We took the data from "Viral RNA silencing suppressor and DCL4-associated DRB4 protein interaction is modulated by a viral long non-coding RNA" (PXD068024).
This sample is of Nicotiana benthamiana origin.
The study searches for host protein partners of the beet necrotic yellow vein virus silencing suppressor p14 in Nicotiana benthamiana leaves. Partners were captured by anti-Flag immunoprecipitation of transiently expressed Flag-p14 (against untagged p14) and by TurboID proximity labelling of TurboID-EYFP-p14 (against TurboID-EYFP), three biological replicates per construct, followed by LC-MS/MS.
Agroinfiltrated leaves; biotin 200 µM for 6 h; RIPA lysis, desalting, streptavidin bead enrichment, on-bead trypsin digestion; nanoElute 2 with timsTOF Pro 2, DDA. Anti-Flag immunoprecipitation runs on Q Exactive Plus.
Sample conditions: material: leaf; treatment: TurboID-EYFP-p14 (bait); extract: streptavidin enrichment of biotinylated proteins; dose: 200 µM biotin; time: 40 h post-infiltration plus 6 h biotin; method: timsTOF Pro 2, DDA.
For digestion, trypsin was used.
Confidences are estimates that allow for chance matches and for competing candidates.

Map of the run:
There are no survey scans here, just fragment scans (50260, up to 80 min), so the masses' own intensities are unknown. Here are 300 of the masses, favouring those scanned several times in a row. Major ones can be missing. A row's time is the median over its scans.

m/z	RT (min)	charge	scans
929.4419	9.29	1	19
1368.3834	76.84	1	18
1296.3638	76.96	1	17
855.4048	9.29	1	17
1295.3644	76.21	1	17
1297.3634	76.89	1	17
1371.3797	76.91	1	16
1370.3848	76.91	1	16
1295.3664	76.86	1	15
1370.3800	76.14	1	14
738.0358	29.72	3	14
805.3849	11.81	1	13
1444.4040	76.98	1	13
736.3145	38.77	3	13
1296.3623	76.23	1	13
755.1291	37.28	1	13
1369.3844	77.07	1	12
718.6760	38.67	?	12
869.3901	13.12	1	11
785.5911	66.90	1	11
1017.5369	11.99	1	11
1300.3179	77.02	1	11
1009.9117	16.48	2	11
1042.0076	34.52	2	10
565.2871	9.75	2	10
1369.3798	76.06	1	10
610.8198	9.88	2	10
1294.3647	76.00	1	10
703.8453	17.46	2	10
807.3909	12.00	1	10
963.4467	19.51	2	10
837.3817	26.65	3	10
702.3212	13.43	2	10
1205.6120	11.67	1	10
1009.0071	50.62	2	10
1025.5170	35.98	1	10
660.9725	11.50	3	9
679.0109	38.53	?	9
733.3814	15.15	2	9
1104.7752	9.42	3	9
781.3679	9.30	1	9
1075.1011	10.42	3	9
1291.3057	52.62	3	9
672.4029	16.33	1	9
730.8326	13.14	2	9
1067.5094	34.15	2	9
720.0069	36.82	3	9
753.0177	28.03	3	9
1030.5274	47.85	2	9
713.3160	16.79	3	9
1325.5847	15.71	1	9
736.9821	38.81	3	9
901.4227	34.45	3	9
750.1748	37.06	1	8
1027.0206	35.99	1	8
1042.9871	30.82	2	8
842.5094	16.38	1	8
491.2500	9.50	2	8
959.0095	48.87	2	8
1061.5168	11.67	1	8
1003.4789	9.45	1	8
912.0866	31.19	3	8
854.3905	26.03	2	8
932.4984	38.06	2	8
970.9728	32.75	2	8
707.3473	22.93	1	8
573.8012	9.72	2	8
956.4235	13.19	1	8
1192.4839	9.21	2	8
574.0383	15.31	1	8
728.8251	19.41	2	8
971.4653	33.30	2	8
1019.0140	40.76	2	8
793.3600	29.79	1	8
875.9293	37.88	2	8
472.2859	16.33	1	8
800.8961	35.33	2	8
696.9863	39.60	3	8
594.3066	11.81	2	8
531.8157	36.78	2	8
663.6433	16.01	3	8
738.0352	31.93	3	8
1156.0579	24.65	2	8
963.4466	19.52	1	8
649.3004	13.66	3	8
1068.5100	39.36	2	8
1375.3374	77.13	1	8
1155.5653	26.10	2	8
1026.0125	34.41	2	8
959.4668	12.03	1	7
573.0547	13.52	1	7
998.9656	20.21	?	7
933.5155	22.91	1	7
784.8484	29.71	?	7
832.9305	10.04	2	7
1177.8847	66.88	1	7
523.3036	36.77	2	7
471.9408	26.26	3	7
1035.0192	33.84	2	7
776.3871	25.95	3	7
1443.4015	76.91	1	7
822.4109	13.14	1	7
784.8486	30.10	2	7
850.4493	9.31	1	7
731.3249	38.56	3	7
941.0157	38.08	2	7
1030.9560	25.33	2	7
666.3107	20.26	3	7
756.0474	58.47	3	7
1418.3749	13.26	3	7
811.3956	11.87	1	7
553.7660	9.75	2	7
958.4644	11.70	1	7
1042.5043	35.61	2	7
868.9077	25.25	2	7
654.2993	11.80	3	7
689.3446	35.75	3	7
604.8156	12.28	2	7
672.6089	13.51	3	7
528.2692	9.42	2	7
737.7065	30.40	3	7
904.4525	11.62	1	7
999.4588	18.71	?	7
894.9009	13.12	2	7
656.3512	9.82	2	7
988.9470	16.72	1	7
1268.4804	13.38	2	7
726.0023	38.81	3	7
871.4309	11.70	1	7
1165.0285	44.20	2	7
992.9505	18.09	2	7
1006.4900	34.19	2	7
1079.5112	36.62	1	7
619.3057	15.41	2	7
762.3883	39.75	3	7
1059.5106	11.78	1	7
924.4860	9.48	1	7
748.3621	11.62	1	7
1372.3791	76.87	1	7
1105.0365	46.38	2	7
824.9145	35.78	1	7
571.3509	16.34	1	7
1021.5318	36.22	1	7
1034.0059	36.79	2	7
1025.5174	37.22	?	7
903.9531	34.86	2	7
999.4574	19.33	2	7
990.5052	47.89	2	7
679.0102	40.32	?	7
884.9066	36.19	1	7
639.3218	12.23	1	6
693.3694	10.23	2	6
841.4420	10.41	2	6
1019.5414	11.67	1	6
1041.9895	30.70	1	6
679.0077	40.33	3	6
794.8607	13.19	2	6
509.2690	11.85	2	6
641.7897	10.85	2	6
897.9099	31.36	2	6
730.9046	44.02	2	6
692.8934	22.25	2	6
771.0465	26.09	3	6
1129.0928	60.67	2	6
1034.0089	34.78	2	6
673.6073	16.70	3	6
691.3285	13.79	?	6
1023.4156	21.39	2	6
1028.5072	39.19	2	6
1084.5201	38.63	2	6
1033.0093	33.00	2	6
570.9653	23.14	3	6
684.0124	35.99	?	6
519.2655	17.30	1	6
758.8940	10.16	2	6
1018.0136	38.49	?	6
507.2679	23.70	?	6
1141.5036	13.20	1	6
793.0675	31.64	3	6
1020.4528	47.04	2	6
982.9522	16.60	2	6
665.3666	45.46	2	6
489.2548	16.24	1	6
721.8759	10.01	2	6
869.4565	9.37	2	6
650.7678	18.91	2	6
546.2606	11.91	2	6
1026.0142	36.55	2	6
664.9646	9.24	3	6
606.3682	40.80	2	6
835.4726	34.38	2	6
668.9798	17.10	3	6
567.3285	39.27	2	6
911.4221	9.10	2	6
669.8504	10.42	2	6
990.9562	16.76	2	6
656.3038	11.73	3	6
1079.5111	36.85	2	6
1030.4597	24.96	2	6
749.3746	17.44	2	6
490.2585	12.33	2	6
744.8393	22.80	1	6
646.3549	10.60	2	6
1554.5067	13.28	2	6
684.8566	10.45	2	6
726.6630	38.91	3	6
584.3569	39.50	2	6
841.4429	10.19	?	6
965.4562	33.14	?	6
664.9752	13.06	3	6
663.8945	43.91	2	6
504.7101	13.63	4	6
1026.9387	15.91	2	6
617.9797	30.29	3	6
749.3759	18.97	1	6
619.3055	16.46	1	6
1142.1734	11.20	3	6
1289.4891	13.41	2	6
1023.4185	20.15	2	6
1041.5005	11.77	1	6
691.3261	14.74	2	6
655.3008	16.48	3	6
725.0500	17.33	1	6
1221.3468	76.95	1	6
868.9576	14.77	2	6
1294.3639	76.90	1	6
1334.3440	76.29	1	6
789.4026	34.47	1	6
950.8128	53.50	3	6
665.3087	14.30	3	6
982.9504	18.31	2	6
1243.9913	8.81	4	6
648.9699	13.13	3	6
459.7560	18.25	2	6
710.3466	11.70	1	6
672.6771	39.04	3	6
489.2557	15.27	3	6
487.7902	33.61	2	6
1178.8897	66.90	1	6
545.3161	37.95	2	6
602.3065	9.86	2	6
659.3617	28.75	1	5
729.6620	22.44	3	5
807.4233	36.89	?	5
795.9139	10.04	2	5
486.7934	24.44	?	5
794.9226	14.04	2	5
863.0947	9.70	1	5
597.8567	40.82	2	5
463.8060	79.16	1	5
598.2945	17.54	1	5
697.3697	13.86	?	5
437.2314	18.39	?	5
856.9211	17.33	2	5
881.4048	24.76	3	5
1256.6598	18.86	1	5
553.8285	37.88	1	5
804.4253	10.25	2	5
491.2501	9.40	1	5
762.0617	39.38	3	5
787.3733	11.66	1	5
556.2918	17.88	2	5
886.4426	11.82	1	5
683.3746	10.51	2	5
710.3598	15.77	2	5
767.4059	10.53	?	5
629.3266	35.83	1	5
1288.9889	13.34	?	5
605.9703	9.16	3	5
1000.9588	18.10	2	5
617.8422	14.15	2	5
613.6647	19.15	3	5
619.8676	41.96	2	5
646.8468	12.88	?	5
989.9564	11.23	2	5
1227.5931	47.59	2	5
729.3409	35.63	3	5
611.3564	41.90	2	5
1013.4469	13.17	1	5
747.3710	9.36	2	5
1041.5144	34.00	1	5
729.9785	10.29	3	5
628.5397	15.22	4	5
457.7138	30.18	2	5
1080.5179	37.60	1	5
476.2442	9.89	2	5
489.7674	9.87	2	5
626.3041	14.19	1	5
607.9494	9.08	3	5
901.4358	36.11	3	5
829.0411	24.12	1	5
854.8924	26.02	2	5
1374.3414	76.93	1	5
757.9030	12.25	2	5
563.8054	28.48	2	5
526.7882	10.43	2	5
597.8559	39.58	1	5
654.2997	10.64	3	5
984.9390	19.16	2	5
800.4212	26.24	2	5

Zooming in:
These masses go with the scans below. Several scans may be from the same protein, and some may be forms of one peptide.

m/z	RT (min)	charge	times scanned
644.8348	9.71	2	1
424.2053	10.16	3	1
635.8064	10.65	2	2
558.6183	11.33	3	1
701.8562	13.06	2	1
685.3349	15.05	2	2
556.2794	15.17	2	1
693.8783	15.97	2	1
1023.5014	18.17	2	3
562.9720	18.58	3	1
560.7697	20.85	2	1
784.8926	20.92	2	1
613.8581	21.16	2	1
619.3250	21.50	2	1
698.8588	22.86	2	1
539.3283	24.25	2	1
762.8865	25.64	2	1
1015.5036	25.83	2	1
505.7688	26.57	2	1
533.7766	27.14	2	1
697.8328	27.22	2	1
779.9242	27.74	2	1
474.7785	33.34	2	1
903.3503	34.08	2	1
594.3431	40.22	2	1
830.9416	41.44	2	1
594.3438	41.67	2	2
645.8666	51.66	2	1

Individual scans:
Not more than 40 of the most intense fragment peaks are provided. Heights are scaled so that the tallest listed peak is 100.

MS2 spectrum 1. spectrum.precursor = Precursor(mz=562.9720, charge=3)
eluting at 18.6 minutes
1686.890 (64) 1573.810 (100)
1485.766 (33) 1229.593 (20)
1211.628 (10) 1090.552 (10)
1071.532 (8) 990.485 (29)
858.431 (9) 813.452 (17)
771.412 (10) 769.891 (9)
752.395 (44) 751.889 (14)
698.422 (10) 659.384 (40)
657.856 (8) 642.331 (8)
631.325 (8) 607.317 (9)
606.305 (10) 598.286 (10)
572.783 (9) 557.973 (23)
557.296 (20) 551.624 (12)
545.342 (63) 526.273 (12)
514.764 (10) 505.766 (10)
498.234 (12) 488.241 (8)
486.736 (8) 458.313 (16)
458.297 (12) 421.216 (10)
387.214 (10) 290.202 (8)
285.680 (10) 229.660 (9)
Peak identities: 229.66 [y4^2], 458.31 [y4], 486.74 [y9-H2O^2], 505.77 [b10-H2O^2], 514.76 [b10^2], 545.34 [y5], 557.30 [p-NH3^3], 606.31 [b12-H2O^2], 659.38 [y6], 751.89 [y14^2], 771.41 [y7-NH3], 858.43 [y8-NH3], 990.49 [y9], 1071.53 [y10-H2O], 1229.59 [b12], 1485.77 [y14-NH3], 1573.81 [y15]
Call: LAGDKLVDSENSVAIR (fairly confident)

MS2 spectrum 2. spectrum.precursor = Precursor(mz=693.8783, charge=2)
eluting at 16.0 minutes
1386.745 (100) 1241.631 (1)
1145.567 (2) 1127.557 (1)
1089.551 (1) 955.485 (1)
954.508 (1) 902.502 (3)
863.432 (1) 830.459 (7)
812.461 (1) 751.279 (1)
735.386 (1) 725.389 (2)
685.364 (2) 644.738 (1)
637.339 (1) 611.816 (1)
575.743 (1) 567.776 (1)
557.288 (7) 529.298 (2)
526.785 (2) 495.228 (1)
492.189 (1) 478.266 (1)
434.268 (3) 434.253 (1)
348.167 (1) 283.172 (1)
Peak identities: 434.27 [y4], 526.79 [b10^2], 529.30 [a5], 557.29 [b5], 611.82 [b12-H2O^2], 685.36 [p-NH3^2], 725.39 [b7], 812.46 [y8-H2O], 830.46 [y8], 1127.56 [y11-H2O], 1145.57 [y11], 1241.63 [y12-NH3], 1386.75 [p]
Call: KLDEAPALDVTSK (fairly confident)

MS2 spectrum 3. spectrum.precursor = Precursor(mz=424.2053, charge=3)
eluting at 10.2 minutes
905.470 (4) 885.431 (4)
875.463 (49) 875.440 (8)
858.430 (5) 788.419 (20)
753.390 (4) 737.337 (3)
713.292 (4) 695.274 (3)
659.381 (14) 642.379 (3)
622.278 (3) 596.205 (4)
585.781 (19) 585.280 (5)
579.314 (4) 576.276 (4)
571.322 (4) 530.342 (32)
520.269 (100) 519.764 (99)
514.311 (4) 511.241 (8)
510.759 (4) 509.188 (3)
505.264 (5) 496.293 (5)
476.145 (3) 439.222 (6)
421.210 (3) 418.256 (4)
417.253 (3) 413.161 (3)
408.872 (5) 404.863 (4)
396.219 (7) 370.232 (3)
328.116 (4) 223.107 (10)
Peak identities: 417.25 [y3], 509.19 [int YSEE], 510.76 [y8-H2O^2], 511.24 [y8-NH3^2], 519.76 [y8^2], 520.27 [y8^2 iso1], 530.34 [y4], 576.28 [y9-H2O^2], 585.28 [y9^2], 659.38 [y5], 788.42 [y6], 858.43 [y7-NH3], 875.46 [y7]
Call: TMYSEELNKR (confident)

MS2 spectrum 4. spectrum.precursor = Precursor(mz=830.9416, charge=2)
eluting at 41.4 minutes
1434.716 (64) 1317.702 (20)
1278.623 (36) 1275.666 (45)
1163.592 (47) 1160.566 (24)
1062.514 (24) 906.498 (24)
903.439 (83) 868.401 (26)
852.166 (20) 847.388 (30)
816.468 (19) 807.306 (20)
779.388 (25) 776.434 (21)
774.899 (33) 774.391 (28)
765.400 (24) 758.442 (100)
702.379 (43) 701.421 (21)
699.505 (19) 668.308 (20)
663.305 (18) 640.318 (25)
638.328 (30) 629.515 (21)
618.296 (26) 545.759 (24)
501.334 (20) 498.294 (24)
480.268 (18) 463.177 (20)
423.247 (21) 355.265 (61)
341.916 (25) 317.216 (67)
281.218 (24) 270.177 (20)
Peak identities: 317.22 [y3], 498.29 [b5], 501.33 [y5], 701.42 [y7], 758.44 [y8], 765.40 [y15-H2O^2], 774.39 [y15^2], 774.90 [y15^2 iso1], 903.44 [b8], 1160.57 [b11], 1163.59 [y11], 1278.62 [y12], 1434.72 [y14]
Call: LLGVDEEFGEAAILGK (confident)

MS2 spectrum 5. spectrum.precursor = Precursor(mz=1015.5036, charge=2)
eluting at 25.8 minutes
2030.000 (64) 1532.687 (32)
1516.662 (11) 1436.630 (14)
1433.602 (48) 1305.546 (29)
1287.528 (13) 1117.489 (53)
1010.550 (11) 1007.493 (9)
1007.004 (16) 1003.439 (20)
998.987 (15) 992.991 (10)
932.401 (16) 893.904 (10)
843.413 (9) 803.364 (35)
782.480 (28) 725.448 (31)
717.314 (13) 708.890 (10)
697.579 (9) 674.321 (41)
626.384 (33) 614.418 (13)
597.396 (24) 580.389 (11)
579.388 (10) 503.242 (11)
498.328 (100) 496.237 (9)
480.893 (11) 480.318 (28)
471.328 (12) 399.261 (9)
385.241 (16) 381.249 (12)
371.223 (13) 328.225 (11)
Peak identities: 328.23 [b3], 381.25 [b4-H2O], 385.24 [int LTAV], 399.26 [b4], 480.32 [b5-H2O], 498.33 [b5], 579.39 [b6-H2O], 597.40 [b6], 674.32 [y6], 717.31 [y13^2], 725.45 [b7], 782.48 [b8], 803.36 [y7], 893.90 [y17-NH3^2], 932.40 [y8], 1003.44 [y9], 1007.00 [p-NH3^2], 1010.55 [b10-NH3], 1117.49 [y10], 1287.53 [y12-H2O], 1305.55 [y12], 1433.60 [y13], 1532.69 [y14], 2030.00 [p]
Call: ILTAVVQGMNAEEGNNDVR (confident)

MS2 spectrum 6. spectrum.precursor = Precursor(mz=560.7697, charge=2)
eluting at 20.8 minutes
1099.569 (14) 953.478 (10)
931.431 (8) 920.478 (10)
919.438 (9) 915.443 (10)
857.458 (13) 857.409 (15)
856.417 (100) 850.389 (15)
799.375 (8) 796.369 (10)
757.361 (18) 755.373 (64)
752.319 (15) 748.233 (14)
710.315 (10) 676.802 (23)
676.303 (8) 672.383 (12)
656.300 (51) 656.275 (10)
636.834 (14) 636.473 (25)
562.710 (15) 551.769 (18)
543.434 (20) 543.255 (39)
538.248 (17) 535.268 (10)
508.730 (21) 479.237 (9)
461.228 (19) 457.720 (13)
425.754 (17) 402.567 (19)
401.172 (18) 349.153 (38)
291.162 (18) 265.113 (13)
Peak identities: 265.11 [b2], 291.16 [y3], 479.24 [y9^2], 551.77 [p-H2O^2], 656.30 [y6], 755.37 [y7], 856.42 [y8]
Call: YTTVSMFGSK (confident)

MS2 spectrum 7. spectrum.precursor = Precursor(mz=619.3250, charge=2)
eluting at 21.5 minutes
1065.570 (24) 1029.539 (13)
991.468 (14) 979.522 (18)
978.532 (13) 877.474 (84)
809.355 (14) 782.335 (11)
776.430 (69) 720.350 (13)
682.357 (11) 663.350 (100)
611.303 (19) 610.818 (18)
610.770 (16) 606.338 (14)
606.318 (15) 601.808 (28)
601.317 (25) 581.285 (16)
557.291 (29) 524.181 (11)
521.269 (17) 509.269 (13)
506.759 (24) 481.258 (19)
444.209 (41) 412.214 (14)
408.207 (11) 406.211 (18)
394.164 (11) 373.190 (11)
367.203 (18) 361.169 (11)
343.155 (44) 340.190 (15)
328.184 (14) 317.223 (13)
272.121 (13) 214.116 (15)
Peak identities: 343.16 [b4-H2O], 361.17 [b4], 373.19 [int LMQ], 406.21 [y3], 444.21 [b5-H2O], 481.26 [y9-NH3^2], 557.29 [b6-H2O], 606.32 [y5], 610.82 [p-NH3^2], 663.35 [y6], 776.43 [y7], 877.47 [y8], 978.53 [y9], 1065.57 [y10]
Call: ATSTTLGSLMQK (confident)

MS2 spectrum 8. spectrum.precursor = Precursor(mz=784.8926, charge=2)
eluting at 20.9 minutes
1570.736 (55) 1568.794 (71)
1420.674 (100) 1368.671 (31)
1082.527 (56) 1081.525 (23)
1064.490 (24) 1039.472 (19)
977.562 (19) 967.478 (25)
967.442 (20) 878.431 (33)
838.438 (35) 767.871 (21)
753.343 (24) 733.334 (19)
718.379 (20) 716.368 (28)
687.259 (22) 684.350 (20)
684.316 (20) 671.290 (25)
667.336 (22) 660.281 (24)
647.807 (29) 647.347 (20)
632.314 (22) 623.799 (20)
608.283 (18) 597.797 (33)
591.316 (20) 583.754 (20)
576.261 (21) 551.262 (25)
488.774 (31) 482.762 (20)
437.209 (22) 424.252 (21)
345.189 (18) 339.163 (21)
Peak identities: 597.80 [y10^2], 632.31 [y11-H2O^2], 838.44 [y7], 967.48 [y8], 1064.49 [y9-NH3], 1081.53 [y9], 1368.67 [y12], 1568.79 [p]
Call: SLSSLNEENLTYAK (fairly confident)

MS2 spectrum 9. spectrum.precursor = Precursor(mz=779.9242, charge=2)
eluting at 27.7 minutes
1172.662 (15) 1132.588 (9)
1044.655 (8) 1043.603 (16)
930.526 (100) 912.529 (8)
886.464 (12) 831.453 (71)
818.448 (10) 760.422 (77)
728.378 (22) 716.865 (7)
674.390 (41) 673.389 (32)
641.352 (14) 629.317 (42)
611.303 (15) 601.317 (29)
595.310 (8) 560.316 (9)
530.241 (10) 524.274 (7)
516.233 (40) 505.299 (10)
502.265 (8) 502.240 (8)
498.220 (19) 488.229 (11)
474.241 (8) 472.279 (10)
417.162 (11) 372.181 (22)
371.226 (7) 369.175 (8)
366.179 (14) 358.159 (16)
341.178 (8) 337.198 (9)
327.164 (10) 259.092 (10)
Peak identities: 259.09 [int EE], 327.16 [int ASPA], 358.16 [int VEE], 369.18 [b4-H2O], 498.22 [b5-H2O], 505.30 [y5], 516.23 [b5], 601.32 [a6], 611.30 [b6-H2O], 629.32 [b6], 673.39 [y7], 728.38 [b7], 760.42 [y8], 831.45 [y9], 886.46 [b9], 912.53 [y10-H2O], 930.53 [y10], 1043.60 [y11], 1172.66 [y12]
Call: SAVEEIVASPASAISK (fairly confident)

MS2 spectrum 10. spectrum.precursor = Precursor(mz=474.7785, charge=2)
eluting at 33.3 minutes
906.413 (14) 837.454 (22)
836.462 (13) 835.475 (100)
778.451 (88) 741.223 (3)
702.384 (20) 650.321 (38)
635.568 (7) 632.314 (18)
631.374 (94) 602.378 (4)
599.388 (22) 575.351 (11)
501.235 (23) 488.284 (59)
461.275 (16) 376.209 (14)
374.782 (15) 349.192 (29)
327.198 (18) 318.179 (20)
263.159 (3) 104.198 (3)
Peak identities: 318.18 [b3], 461.28 [y5], 488.28 [b5], 631.37 [y7], 778.45 [y8], 835.48 [y9]
Call: LGFGLLGSGK (fairly confident)

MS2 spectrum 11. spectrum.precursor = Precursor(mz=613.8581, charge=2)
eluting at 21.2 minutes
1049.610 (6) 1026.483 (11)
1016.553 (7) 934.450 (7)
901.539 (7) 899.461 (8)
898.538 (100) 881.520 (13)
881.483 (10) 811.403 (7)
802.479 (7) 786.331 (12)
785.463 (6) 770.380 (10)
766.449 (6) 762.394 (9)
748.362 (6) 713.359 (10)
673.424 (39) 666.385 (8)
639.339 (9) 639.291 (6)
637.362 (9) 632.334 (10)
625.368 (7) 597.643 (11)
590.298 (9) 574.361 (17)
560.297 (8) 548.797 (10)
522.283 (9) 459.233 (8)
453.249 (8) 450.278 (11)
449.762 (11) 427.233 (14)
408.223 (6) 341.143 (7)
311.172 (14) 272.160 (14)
Peak identities: 311.17 [b3-H2O], 408.22 [b4-H2O], 453.25 [int QPQV], 548.80 [y10-NH3^2], 574.36 [y5], 673.42 [y6], 766.45 [b7], 881.52 [y8-NH3], 898.54 [y8]
Call: LSQPQVINLSK (fairly confident)

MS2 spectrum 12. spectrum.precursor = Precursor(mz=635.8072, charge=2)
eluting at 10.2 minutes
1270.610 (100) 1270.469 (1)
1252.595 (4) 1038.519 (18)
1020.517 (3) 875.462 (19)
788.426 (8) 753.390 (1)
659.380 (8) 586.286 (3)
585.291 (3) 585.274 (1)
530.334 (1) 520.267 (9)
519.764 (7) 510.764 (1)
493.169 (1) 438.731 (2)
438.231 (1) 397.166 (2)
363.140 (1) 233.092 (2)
The same neutral mass as scan 3, in a different charge state and at about the same time. Shared peaks include that scan's y4, y5, y6, y7, y8^2 and y9^2.
Peak identities: 233.09 [b2], 438.23 [y7^2], 510.76 [y8-H2O^2], 519.76 [y8^2], 520.27 [y8^2 iso1], 530.33 [y4], 585.29 [y9^2], 659.38 [y5], 788.43 [y6], 875.46 [y7], 1020.52 [y8-H2O], 1038.52 [y8], 1270.61 [p]
Call: TMYSEELNKR (confident)

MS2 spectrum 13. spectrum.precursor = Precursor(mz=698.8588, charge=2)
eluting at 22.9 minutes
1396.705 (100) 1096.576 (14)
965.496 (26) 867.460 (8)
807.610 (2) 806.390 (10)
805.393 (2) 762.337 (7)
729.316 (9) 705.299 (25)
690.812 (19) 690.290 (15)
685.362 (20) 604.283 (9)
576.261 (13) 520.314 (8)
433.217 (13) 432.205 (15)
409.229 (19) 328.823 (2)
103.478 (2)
Peak identities: 432.21 [b4], 576.26 [b6], 705.30 [b7], 965.50 [y9]
Call: SDKTGSEGLLSFR (fairly confident)

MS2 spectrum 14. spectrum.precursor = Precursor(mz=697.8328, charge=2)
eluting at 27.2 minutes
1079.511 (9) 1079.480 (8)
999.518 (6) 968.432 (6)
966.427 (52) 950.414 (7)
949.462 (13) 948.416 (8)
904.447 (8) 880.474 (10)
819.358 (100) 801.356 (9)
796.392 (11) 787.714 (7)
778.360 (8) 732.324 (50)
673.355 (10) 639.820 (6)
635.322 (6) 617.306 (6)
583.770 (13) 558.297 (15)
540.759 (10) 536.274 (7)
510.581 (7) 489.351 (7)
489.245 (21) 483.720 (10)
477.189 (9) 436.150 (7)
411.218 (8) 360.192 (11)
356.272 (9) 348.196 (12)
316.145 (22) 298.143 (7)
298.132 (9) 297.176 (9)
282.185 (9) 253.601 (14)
Peak identities: 298.14 [b3-H2O], 316.15 [b3], 360.19 [y3], 411.22 [b4-H2O], 483.72 [y8^2], 489.25 [y4], 558.30 [b5-H2O], 583.77 [y10^2], 617.31 [y5], 732.32 [y6], 778.36 [b7], 801.36 [y7-H2O], 819.36 [y7], 948.42 [y8-H2O], 966.43 [y8], 1079.51 [y9]
Call: DLSLFSDQEQGR (confident)

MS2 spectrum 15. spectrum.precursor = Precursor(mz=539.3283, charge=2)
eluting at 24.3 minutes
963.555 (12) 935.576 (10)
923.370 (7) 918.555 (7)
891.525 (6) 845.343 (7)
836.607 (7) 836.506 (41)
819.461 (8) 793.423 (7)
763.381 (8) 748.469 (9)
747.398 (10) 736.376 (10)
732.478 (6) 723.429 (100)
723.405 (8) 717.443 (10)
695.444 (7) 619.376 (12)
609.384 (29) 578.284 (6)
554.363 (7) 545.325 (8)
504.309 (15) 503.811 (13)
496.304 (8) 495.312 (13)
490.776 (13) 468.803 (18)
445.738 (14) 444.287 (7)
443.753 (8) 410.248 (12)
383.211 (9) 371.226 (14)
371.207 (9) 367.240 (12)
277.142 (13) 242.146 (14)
Peak identities: 242.15 [b3], 383.21 [y3], 410.25 [y7-NH3^2], 443.75 [b9-NH3^2], 496.30 [y4], 503.81 [y9^2], 504.31 [y9^2 iso1], 609.38 [y5], 695.44 [b7], 723.43 [y6], 748.47 [b8-H2O], 836.51 [y7], 918.56 [y8-NH3], 935.58 [y8]
Call: AAVINILAHR (confident)

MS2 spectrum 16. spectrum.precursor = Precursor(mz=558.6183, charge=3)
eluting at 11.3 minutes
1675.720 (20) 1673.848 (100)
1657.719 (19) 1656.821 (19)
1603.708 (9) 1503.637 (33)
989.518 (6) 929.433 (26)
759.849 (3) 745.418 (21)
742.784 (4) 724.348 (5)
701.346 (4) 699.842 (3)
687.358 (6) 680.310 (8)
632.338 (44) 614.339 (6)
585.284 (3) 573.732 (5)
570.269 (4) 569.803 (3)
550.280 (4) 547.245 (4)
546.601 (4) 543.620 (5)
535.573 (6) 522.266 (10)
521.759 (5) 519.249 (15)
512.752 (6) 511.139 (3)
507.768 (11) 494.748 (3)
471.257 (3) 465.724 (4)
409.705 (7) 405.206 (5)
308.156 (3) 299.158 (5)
Peak identities: 308.16 [y5-NH3^2], 405.21 [y3], 471.26 [b5], 494.75 [y8^2], 512.75 [b10-H2O^2], 519.25 [y4], 521.76 [b10^2], 632.34 [y5], 699.84 [b13^2], 745.42 [y6], 929.43 [b9]
Call: VKDGASQDQILNETR (confident)

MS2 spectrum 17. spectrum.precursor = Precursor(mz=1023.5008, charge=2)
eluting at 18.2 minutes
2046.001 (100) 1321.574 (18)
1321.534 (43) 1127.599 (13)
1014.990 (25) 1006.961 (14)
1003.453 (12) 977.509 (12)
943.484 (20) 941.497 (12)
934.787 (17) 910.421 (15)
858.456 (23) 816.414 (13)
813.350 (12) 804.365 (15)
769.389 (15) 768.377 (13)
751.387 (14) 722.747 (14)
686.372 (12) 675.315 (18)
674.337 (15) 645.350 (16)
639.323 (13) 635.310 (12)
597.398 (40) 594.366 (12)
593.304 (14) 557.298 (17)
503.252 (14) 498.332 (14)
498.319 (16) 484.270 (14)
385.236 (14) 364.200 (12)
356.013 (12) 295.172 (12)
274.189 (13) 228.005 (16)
Against scan 5, the neutral mass is about 15.99 Da heavier. Shared peaks include scan 5's b5, b6, y6 and y9. Shifted by that mass: scan 5's y12 to 1321.53.
Peak identities: 274.19 [y2], 498.33 [b5], 503.25 [y4], 597.40 [b6], 674.34 [y6], 910.42 [y17^2], 1003.45 [y9], 1014.99 [p-NH3^2], 1321.53 [y12], 2046.00 [p]
Call: ILTAVVQGM(+15.99)NAEEGNNDVR (fairly confident)

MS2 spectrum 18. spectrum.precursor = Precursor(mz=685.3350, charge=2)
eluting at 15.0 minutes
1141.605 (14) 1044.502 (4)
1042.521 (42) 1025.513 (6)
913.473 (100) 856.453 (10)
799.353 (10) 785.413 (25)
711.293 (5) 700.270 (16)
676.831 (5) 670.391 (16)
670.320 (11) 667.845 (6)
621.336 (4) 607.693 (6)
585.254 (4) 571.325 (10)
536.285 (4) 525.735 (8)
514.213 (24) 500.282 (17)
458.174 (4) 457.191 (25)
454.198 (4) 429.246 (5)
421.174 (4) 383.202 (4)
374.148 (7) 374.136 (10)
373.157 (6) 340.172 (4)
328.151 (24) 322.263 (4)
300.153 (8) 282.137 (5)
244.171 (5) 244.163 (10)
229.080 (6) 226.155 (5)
Peak identities: 226.16 [y2-H2O], 229.08 [b2], 244.16 [y2], 300.15 [a3], 328.15 [b3], 429.25 [y4], 457.19 [b4], 500.28 [y5], 514.21 [b5], 571.33 [y6], 585.25 [b6], 670.39 [y7], 676.83 [p-NH3^2], 700.27 [b7], 785.41 [y8], 799.35 [b8], 856.45 [y9], 913.47 [y10], 1042.52 [y11], 1141.61 [y12]
Call: (+42.01)-ADVEGADVAAGQPK (confident)

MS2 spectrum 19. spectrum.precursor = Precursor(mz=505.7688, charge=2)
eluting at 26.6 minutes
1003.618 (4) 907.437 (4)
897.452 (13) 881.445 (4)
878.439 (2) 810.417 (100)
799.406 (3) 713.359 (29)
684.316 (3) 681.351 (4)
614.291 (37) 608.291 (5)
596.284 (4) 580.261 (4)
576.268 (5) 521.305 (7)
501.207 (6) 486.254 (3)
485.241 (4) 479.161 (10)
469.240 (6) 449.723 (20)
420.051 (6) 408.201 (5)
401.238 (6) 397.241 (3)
Peak identities: 397.24 [b4], 485.24 [y3], 596.28 [y4-H2O], 614.29 [y4], 713.36 [y5], 810.42 [y6], 897.45 [y7]
Call: ISPVEYFR (confident)

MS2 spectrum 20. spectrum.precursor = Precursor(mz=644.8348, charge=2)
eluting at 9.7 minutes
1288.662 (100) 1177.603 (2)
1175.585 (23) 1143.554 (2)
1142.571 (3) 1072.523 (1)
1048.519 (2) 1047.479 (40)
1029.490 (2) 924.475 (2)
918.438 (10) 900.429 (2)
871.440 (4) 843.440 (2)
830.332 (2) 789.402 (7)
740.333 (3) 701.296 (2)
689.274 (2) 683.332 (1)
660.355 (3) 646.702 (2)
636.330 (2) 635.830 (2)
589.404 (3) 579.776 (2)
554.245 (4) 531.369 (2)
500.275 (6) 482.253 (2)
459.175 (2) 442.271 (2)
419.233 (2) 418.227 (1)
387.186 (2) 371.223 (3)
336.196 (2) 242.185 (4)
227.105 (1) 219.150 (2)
Peak identities: 242.19 [b2], 371.22 [b3], 387.19 [int KEE], 418.23 [y4], 482.25 [b4-H2O], 500.28 [b4], 579.78 [y10-NH3^2], 635.83 [p-H2O^2], 636.33 [p-NH3^2], 660.36 [y6], 740.33 [b6-H2O], 789.40 [y7], 843.44 [a7], 871.44 [b7], 900.43 [y8-H2O], 918.44 [y8], 924.48 [b8-H2O], 1029.49 [y9-H2O], 1047.48 [y9], 1142.57 [b10], 1175.59 [y10], 1288.66 [p]
Call: LKEEEEIAEAK (confident)

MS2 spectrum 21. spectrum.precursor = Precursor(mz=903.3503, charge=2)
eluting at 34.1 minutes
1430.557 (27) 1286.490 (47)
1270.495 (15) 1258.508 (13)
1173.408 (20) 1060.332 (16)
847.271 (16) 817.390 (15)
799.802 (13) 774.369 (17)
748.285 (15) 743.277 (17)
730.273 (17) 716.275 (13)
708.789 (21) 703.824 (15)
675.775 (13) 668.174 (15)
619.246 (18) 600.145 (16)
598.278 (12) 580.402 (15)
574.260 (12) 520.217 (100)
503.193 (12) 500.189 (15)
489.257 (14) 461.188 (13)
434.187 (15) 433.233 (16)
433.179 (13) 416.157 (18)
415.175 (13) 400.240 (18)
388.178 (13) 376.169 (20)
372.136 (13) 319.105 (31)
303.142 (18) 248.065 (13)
Peak identities: no assignments
Call: unidentified

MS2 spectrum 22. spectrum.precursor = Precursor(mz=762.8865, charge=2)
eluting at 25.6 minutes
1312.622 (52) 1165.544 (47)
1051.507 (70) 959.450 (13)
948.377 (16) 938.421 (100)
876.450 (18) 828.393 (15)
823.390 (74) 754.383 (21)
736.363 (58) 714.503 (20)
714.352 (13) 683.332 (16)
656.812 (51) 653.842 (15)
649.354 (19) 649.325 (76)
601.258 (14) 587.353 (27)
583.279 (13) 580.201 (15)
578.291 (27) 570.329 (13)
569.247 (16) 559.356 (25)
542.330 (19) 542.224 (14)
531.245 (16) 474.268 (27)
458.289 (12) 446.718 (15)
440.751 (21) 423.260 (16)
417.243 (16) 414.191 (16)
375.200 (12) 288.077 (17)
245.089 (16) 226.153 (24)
Peak identities: 474.27 [b4], 570.33 [b5-NH3], 578.29 [y5], 583.28 [y11^2], 587.35 [b5], 649.33 [y6], 656.81 [y12^2], 736.36 [y7], 754.38 [p-NH3^2], 823.39 [y8], 876.45 [b8], 938.42 [y9], 1051.51 [y10], 1165.54 [y11], 1312.62 [y12]
Call: VLFNIDSSASTTNR (confident)

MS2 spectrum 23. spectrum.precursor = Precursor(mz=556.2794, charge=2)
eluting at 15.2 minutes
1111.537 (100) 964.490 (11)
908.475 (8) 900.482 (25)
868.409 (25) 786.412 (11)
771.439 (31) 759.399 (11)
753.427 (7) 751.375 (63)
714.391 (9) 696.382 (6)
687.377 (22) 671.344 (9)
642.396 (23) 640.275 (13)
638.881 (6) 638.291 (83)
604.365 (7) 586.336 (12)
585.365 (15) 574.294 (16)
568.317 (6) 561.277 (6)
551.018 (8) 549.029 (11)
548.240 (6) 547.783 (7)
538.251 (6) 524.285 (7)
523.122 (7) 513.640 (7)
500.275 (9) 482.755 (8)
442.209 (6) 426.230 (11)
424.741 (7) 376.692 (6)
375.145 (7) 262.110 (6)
Peak identities: 482.76 [y9^2], 524.29 [p-CH4SO^2], 574.29 [y5-CH4SO], 638.29 [y5], 671.34 [b7-H2O], 687.38 [y6-CH4SO], 751.38 [y6], 964.49 [y9]
Call: FGGVLSQM(+15.99)TR (fairly confident)

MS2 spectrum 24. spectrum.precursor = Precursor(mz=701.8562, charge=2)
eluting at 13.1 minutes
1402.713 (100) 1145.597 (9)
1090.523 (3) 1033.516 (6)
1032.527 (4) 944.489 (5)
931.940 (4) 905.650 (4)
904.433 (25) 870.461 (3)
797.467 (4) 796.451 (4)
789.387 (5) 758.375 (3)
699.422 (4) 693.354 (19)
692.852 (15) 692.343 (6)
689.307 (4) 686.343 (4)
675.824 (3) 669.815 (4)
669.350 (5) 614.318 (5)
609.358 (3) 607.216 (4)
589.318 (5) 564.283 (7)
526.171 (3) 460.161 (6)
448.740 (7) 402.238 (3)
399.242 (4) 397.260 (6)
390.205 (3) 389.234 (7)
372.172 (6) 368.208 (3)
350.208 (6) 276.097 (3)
Peak identities: 389.23 [y3], 564.28 [b10^2], 589.32 [y5], 614.32 [b5], 692.85 [p-H2O^2], 693.35 [p-NH3^2], 789.39 [y7], 904.43 [y8], 1032.53 [y9], 1145.60 [y10], 1402.71 [p]
Call: EQLKDAEAELEK (confident)

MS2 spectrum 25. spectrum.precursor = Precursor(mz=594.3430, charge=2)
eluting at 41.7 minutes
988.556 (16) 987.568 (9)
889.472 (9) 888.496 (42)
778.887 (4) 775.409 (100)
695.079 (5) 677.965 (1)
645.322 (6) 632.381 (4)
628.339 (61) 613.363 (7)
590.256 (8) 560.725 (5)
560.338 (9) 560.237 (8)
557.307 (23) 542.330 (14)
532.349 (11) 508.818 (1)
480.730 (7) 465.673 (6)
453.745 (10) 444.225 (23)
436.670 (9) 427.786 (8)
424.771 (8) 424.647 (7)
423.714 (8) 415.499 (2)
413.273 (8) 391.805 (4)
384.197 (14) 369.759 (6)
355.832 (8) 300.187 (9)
Peak identities: 300.19 [b3], 413.27 [b4], 775.41 [y6], 888.50 [y7], 987.57 [y8]
Call: SLVLPIENFR (fairly confident)

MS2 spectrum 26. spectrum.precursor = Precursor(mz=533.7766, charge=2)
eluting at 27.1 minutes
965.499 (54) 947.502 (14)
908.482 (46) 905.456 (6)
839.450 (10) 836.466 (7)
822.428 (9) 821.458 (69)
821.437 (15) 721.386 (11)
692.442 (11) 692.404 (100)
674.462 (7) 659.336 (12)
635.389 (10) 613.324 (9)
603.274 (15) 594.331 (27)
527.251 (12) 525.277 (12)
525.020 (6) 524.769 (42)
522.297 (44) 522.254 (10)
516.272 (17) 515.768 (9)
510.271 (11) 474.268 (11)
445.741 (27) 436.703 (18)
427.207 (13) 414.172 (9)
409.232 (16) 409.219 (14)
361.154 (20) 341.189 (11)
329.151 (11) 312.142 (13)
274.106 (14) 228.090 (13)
Peak identities: 409.22 [y3], 445.74 [y8-H2O^2], 522.30 [y4], 524.77 [p-H2O^2], 525.28 [p-NH3^2], 527.25 [b6-H2O], 635.39 [y5], 692.40 [y6], 821.46 [y7], 908.48 [y8], 947.50 [y9-H2O], 965.50 [y9]
Call: TGSEGLLSFR (confident)

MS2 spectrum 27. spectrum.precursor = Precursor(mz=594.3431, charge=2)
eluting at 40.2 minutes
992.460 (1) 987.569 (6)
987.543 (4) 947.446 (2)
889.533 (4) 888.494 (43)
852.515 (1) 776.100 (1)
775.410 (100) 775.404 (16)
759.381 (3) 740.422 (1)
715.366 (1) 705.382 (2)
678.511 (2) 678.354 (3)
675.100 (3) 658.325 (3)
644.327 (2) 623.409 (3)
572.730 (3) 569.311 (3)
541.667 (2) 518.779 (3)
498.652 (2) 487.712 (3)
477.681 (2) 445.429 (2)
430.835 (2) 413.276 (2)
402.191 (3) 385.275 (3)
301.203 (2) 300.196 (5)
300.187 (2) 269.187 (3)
Same precursor as scan 25. Shared peaks include that scan's b3, b4, y6, y7 and y8.
Peak identities: 300.20 [b3], 413.28 [b4], 623.41 [b6], 678.35 [y5], 775.41 [y6], 888.49 [y7], 987.57 [y8]
Call: SLVLPIENFR (confident)

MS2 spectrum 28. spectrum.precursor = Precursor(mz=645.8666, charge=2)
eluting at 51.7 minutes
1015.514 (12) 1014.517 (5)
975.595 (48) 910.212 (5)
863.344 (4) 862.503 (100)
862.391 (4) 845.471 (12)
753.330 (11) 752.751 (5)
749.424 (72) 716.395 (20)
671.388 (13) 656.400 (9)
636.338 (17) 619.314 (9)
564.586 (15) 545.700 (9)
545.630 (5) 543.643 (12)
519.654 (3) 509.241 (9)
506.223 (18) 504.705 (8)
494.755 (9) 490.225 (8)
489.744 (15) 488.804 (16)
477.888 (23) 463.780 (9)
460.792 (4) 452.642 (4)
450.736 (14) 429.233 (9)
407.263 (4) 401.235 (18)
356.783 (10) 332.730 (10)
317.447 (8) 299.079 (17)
Peak identities: 407.26 [y3], 429.23 [b4], 619.31 [y5-NH3], 636.34 [y5], 749.42 [y6], 845.47 [y7-NH3], 862.50 [y7], 975.60 [y8], 1014.52 [b9-NH3]
Call: DSLLLLNDFIK (confident)

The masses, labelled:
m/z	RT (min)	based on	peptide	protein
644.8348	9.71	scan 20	LKEEEEIAEAK	RNA-binding protein 25 isoform X1 (A0A1U7WDD0)
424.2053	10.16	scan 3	TMYSEELNKR	Annexin (A0A1S3ZQZ9)
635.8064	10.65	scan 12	TMYSEELNKR	Annexin (A0A1S3ZQZ9)
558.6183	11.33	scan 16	VKDGASQDQILNETR	Protein TPLATE (A0A1U7V6N6)
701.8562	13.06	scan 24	EQLKDAEAELEK	ATPase GET3-like (A0A1U7VRZ5)
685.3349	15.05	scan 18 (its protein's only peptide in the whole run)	(+42.01)-ADVEGADVAAGQPK	40S ribosomal protein S15-like (A0A1U7X1Z5) (rests on one peptide)
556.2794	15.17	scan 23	FGGVLSQM(+15.99)TR	ATPase GET3-like (A0A1U7VRZ5)
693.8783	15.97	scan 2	KLDEAPALDVTSK	a variant or close relative of Uncharacterized abhydrolase domain-containing protein DDB_G0269086-like (A0A1U7YW82)
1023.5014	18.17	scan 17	ILTAVVQGM(+15.99)NAEEGNNDVR	Importin subunit beta-1-like (A0A1U7X3B9)
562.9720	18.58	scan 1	LAGDKLVDSENSVAIR	Protein TPLATE (A0A1U7V6N6)
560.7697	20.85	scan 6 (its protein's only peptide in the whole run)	YTTVSMFGSK	Activating signal cointegrator 1 complex subunit 3-like (A0A1U7WE46) (rests on one peptide)
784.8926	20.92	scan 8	SLSSLNEENLTYAK	Uncharacterized protein LOC107826609 isoform X1 (A0A1S4D6X0)
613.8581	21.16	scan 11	LSQPQVINLSK	TIC214
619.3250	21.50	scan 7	ATSTTLGSLMQK	Uncharacterized abhydrolase domain-containing protein DDB_G0269086-like (A0A1U7YW82)
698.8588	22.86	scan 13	SDKTGSEGLLSFR	Uncharacterized protein LOC107826609 isoform X1 (A0A1S4D6X0)
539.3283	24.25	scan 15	AAVINILAHR	Annexin (A0A1S3ZQZ9)
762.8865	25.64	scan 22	VLFNIDSSASTTNR	Protein TPLATE (A0A1U7V6N6)
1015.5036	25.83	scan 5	ILTAVVQGMNAEEGNNDVR	Importin subunit beta-1-like (A0A1U7X3B9)
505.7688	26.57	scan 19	ISPVEYFR	Protein TPLATE (A0A1U7V6N6)
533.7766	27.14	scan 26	TGSEGLLSFR	Uncharacterized protein LOC107826609 isoform X1 (A0A1S4D6X0)
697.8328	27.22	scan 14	DLSLFSDQEQGR	TIC214
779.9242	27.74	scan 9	SAVEEIVASPASAISK	Protein TPLATE (A0A1U7V6N6)
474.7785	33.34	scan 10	LGFGLLGSGK	RNA-binding protein 25 isoform X1 (A0A1U7WDD0)
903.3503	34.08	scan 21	no label	-
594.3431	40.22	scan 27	SLVLPIENFR	Protein TPLATE (A0A1U7V6N6)
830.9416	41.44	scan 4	LLGVDEEFGEAAILGK	ATPase GET3-like (A0A1U7VRZ5)
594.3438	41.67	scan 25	SLVLPIENFR	Protein TPLATE (A0A1U7V6N6)
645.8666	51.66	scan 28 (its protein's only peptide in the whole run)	DSLLLLNDFIK	Calcineurin subunit B-like (A0A1S4DNN9) (rests on one peptide)

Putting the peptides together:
- Scans 1, 9, 16, 19, 22, 25 and 27: 6 peptides of Protein TPLATE (LOC104210648, A0A1U7V6N6, Nicotiana sylvestris). These scans cover residues 43-58, 203-218, 240-249, 547-561, 620-633 and 918-925 of its 1161 residues.
- Scans 2 and 7: 2 peptides of Uncharacterized abhydrolase domain-containing protein DDB_G0269086-like (LOC104248825, A0A1U7YW82, Nicotiana sylvestris) or of its close relatives.
- Scans 3, 12 and 15: 2 peptides of Annexin (LOC107789616, A0A1S3ZQZ9, Nicotiana tabacum). These scans cover residues 32-41 and 55-64 of its 316 residues.
- Scans 4, 23 and 24: 3 peptides of ATPase GET3-like (LOC104216351, A0A1U7VRZ5, Nicotiana sylvestris). These scans cover residues 175-200 and 342-353 of its 361 residues.
- Scans 8, 13 and 26: 3 peptides of Uncharacterized protein LOC107826609 isoform X1 (LOC107826609, A0A1S4D6X0, Nicotiana tabacum). These scans cover residues 329-342 and 444-456 of its 851 residues.
- Scans 10 and 20: 2 peptides of RNA-binding protein 25 isoform X1 (LOC104227436, A0A1U7WDD0, Nicotiana sylvestris). These scans cover residues 591-601 and 689-698 of its 934 residues.
- Scans 11 and 14: 2 peptides of Protein TIC 214 (TIC214, Q3C1P6, Nicotiana sylvestris). These scans cover residues 604-615 and 1238-1248 of its 1901 residues.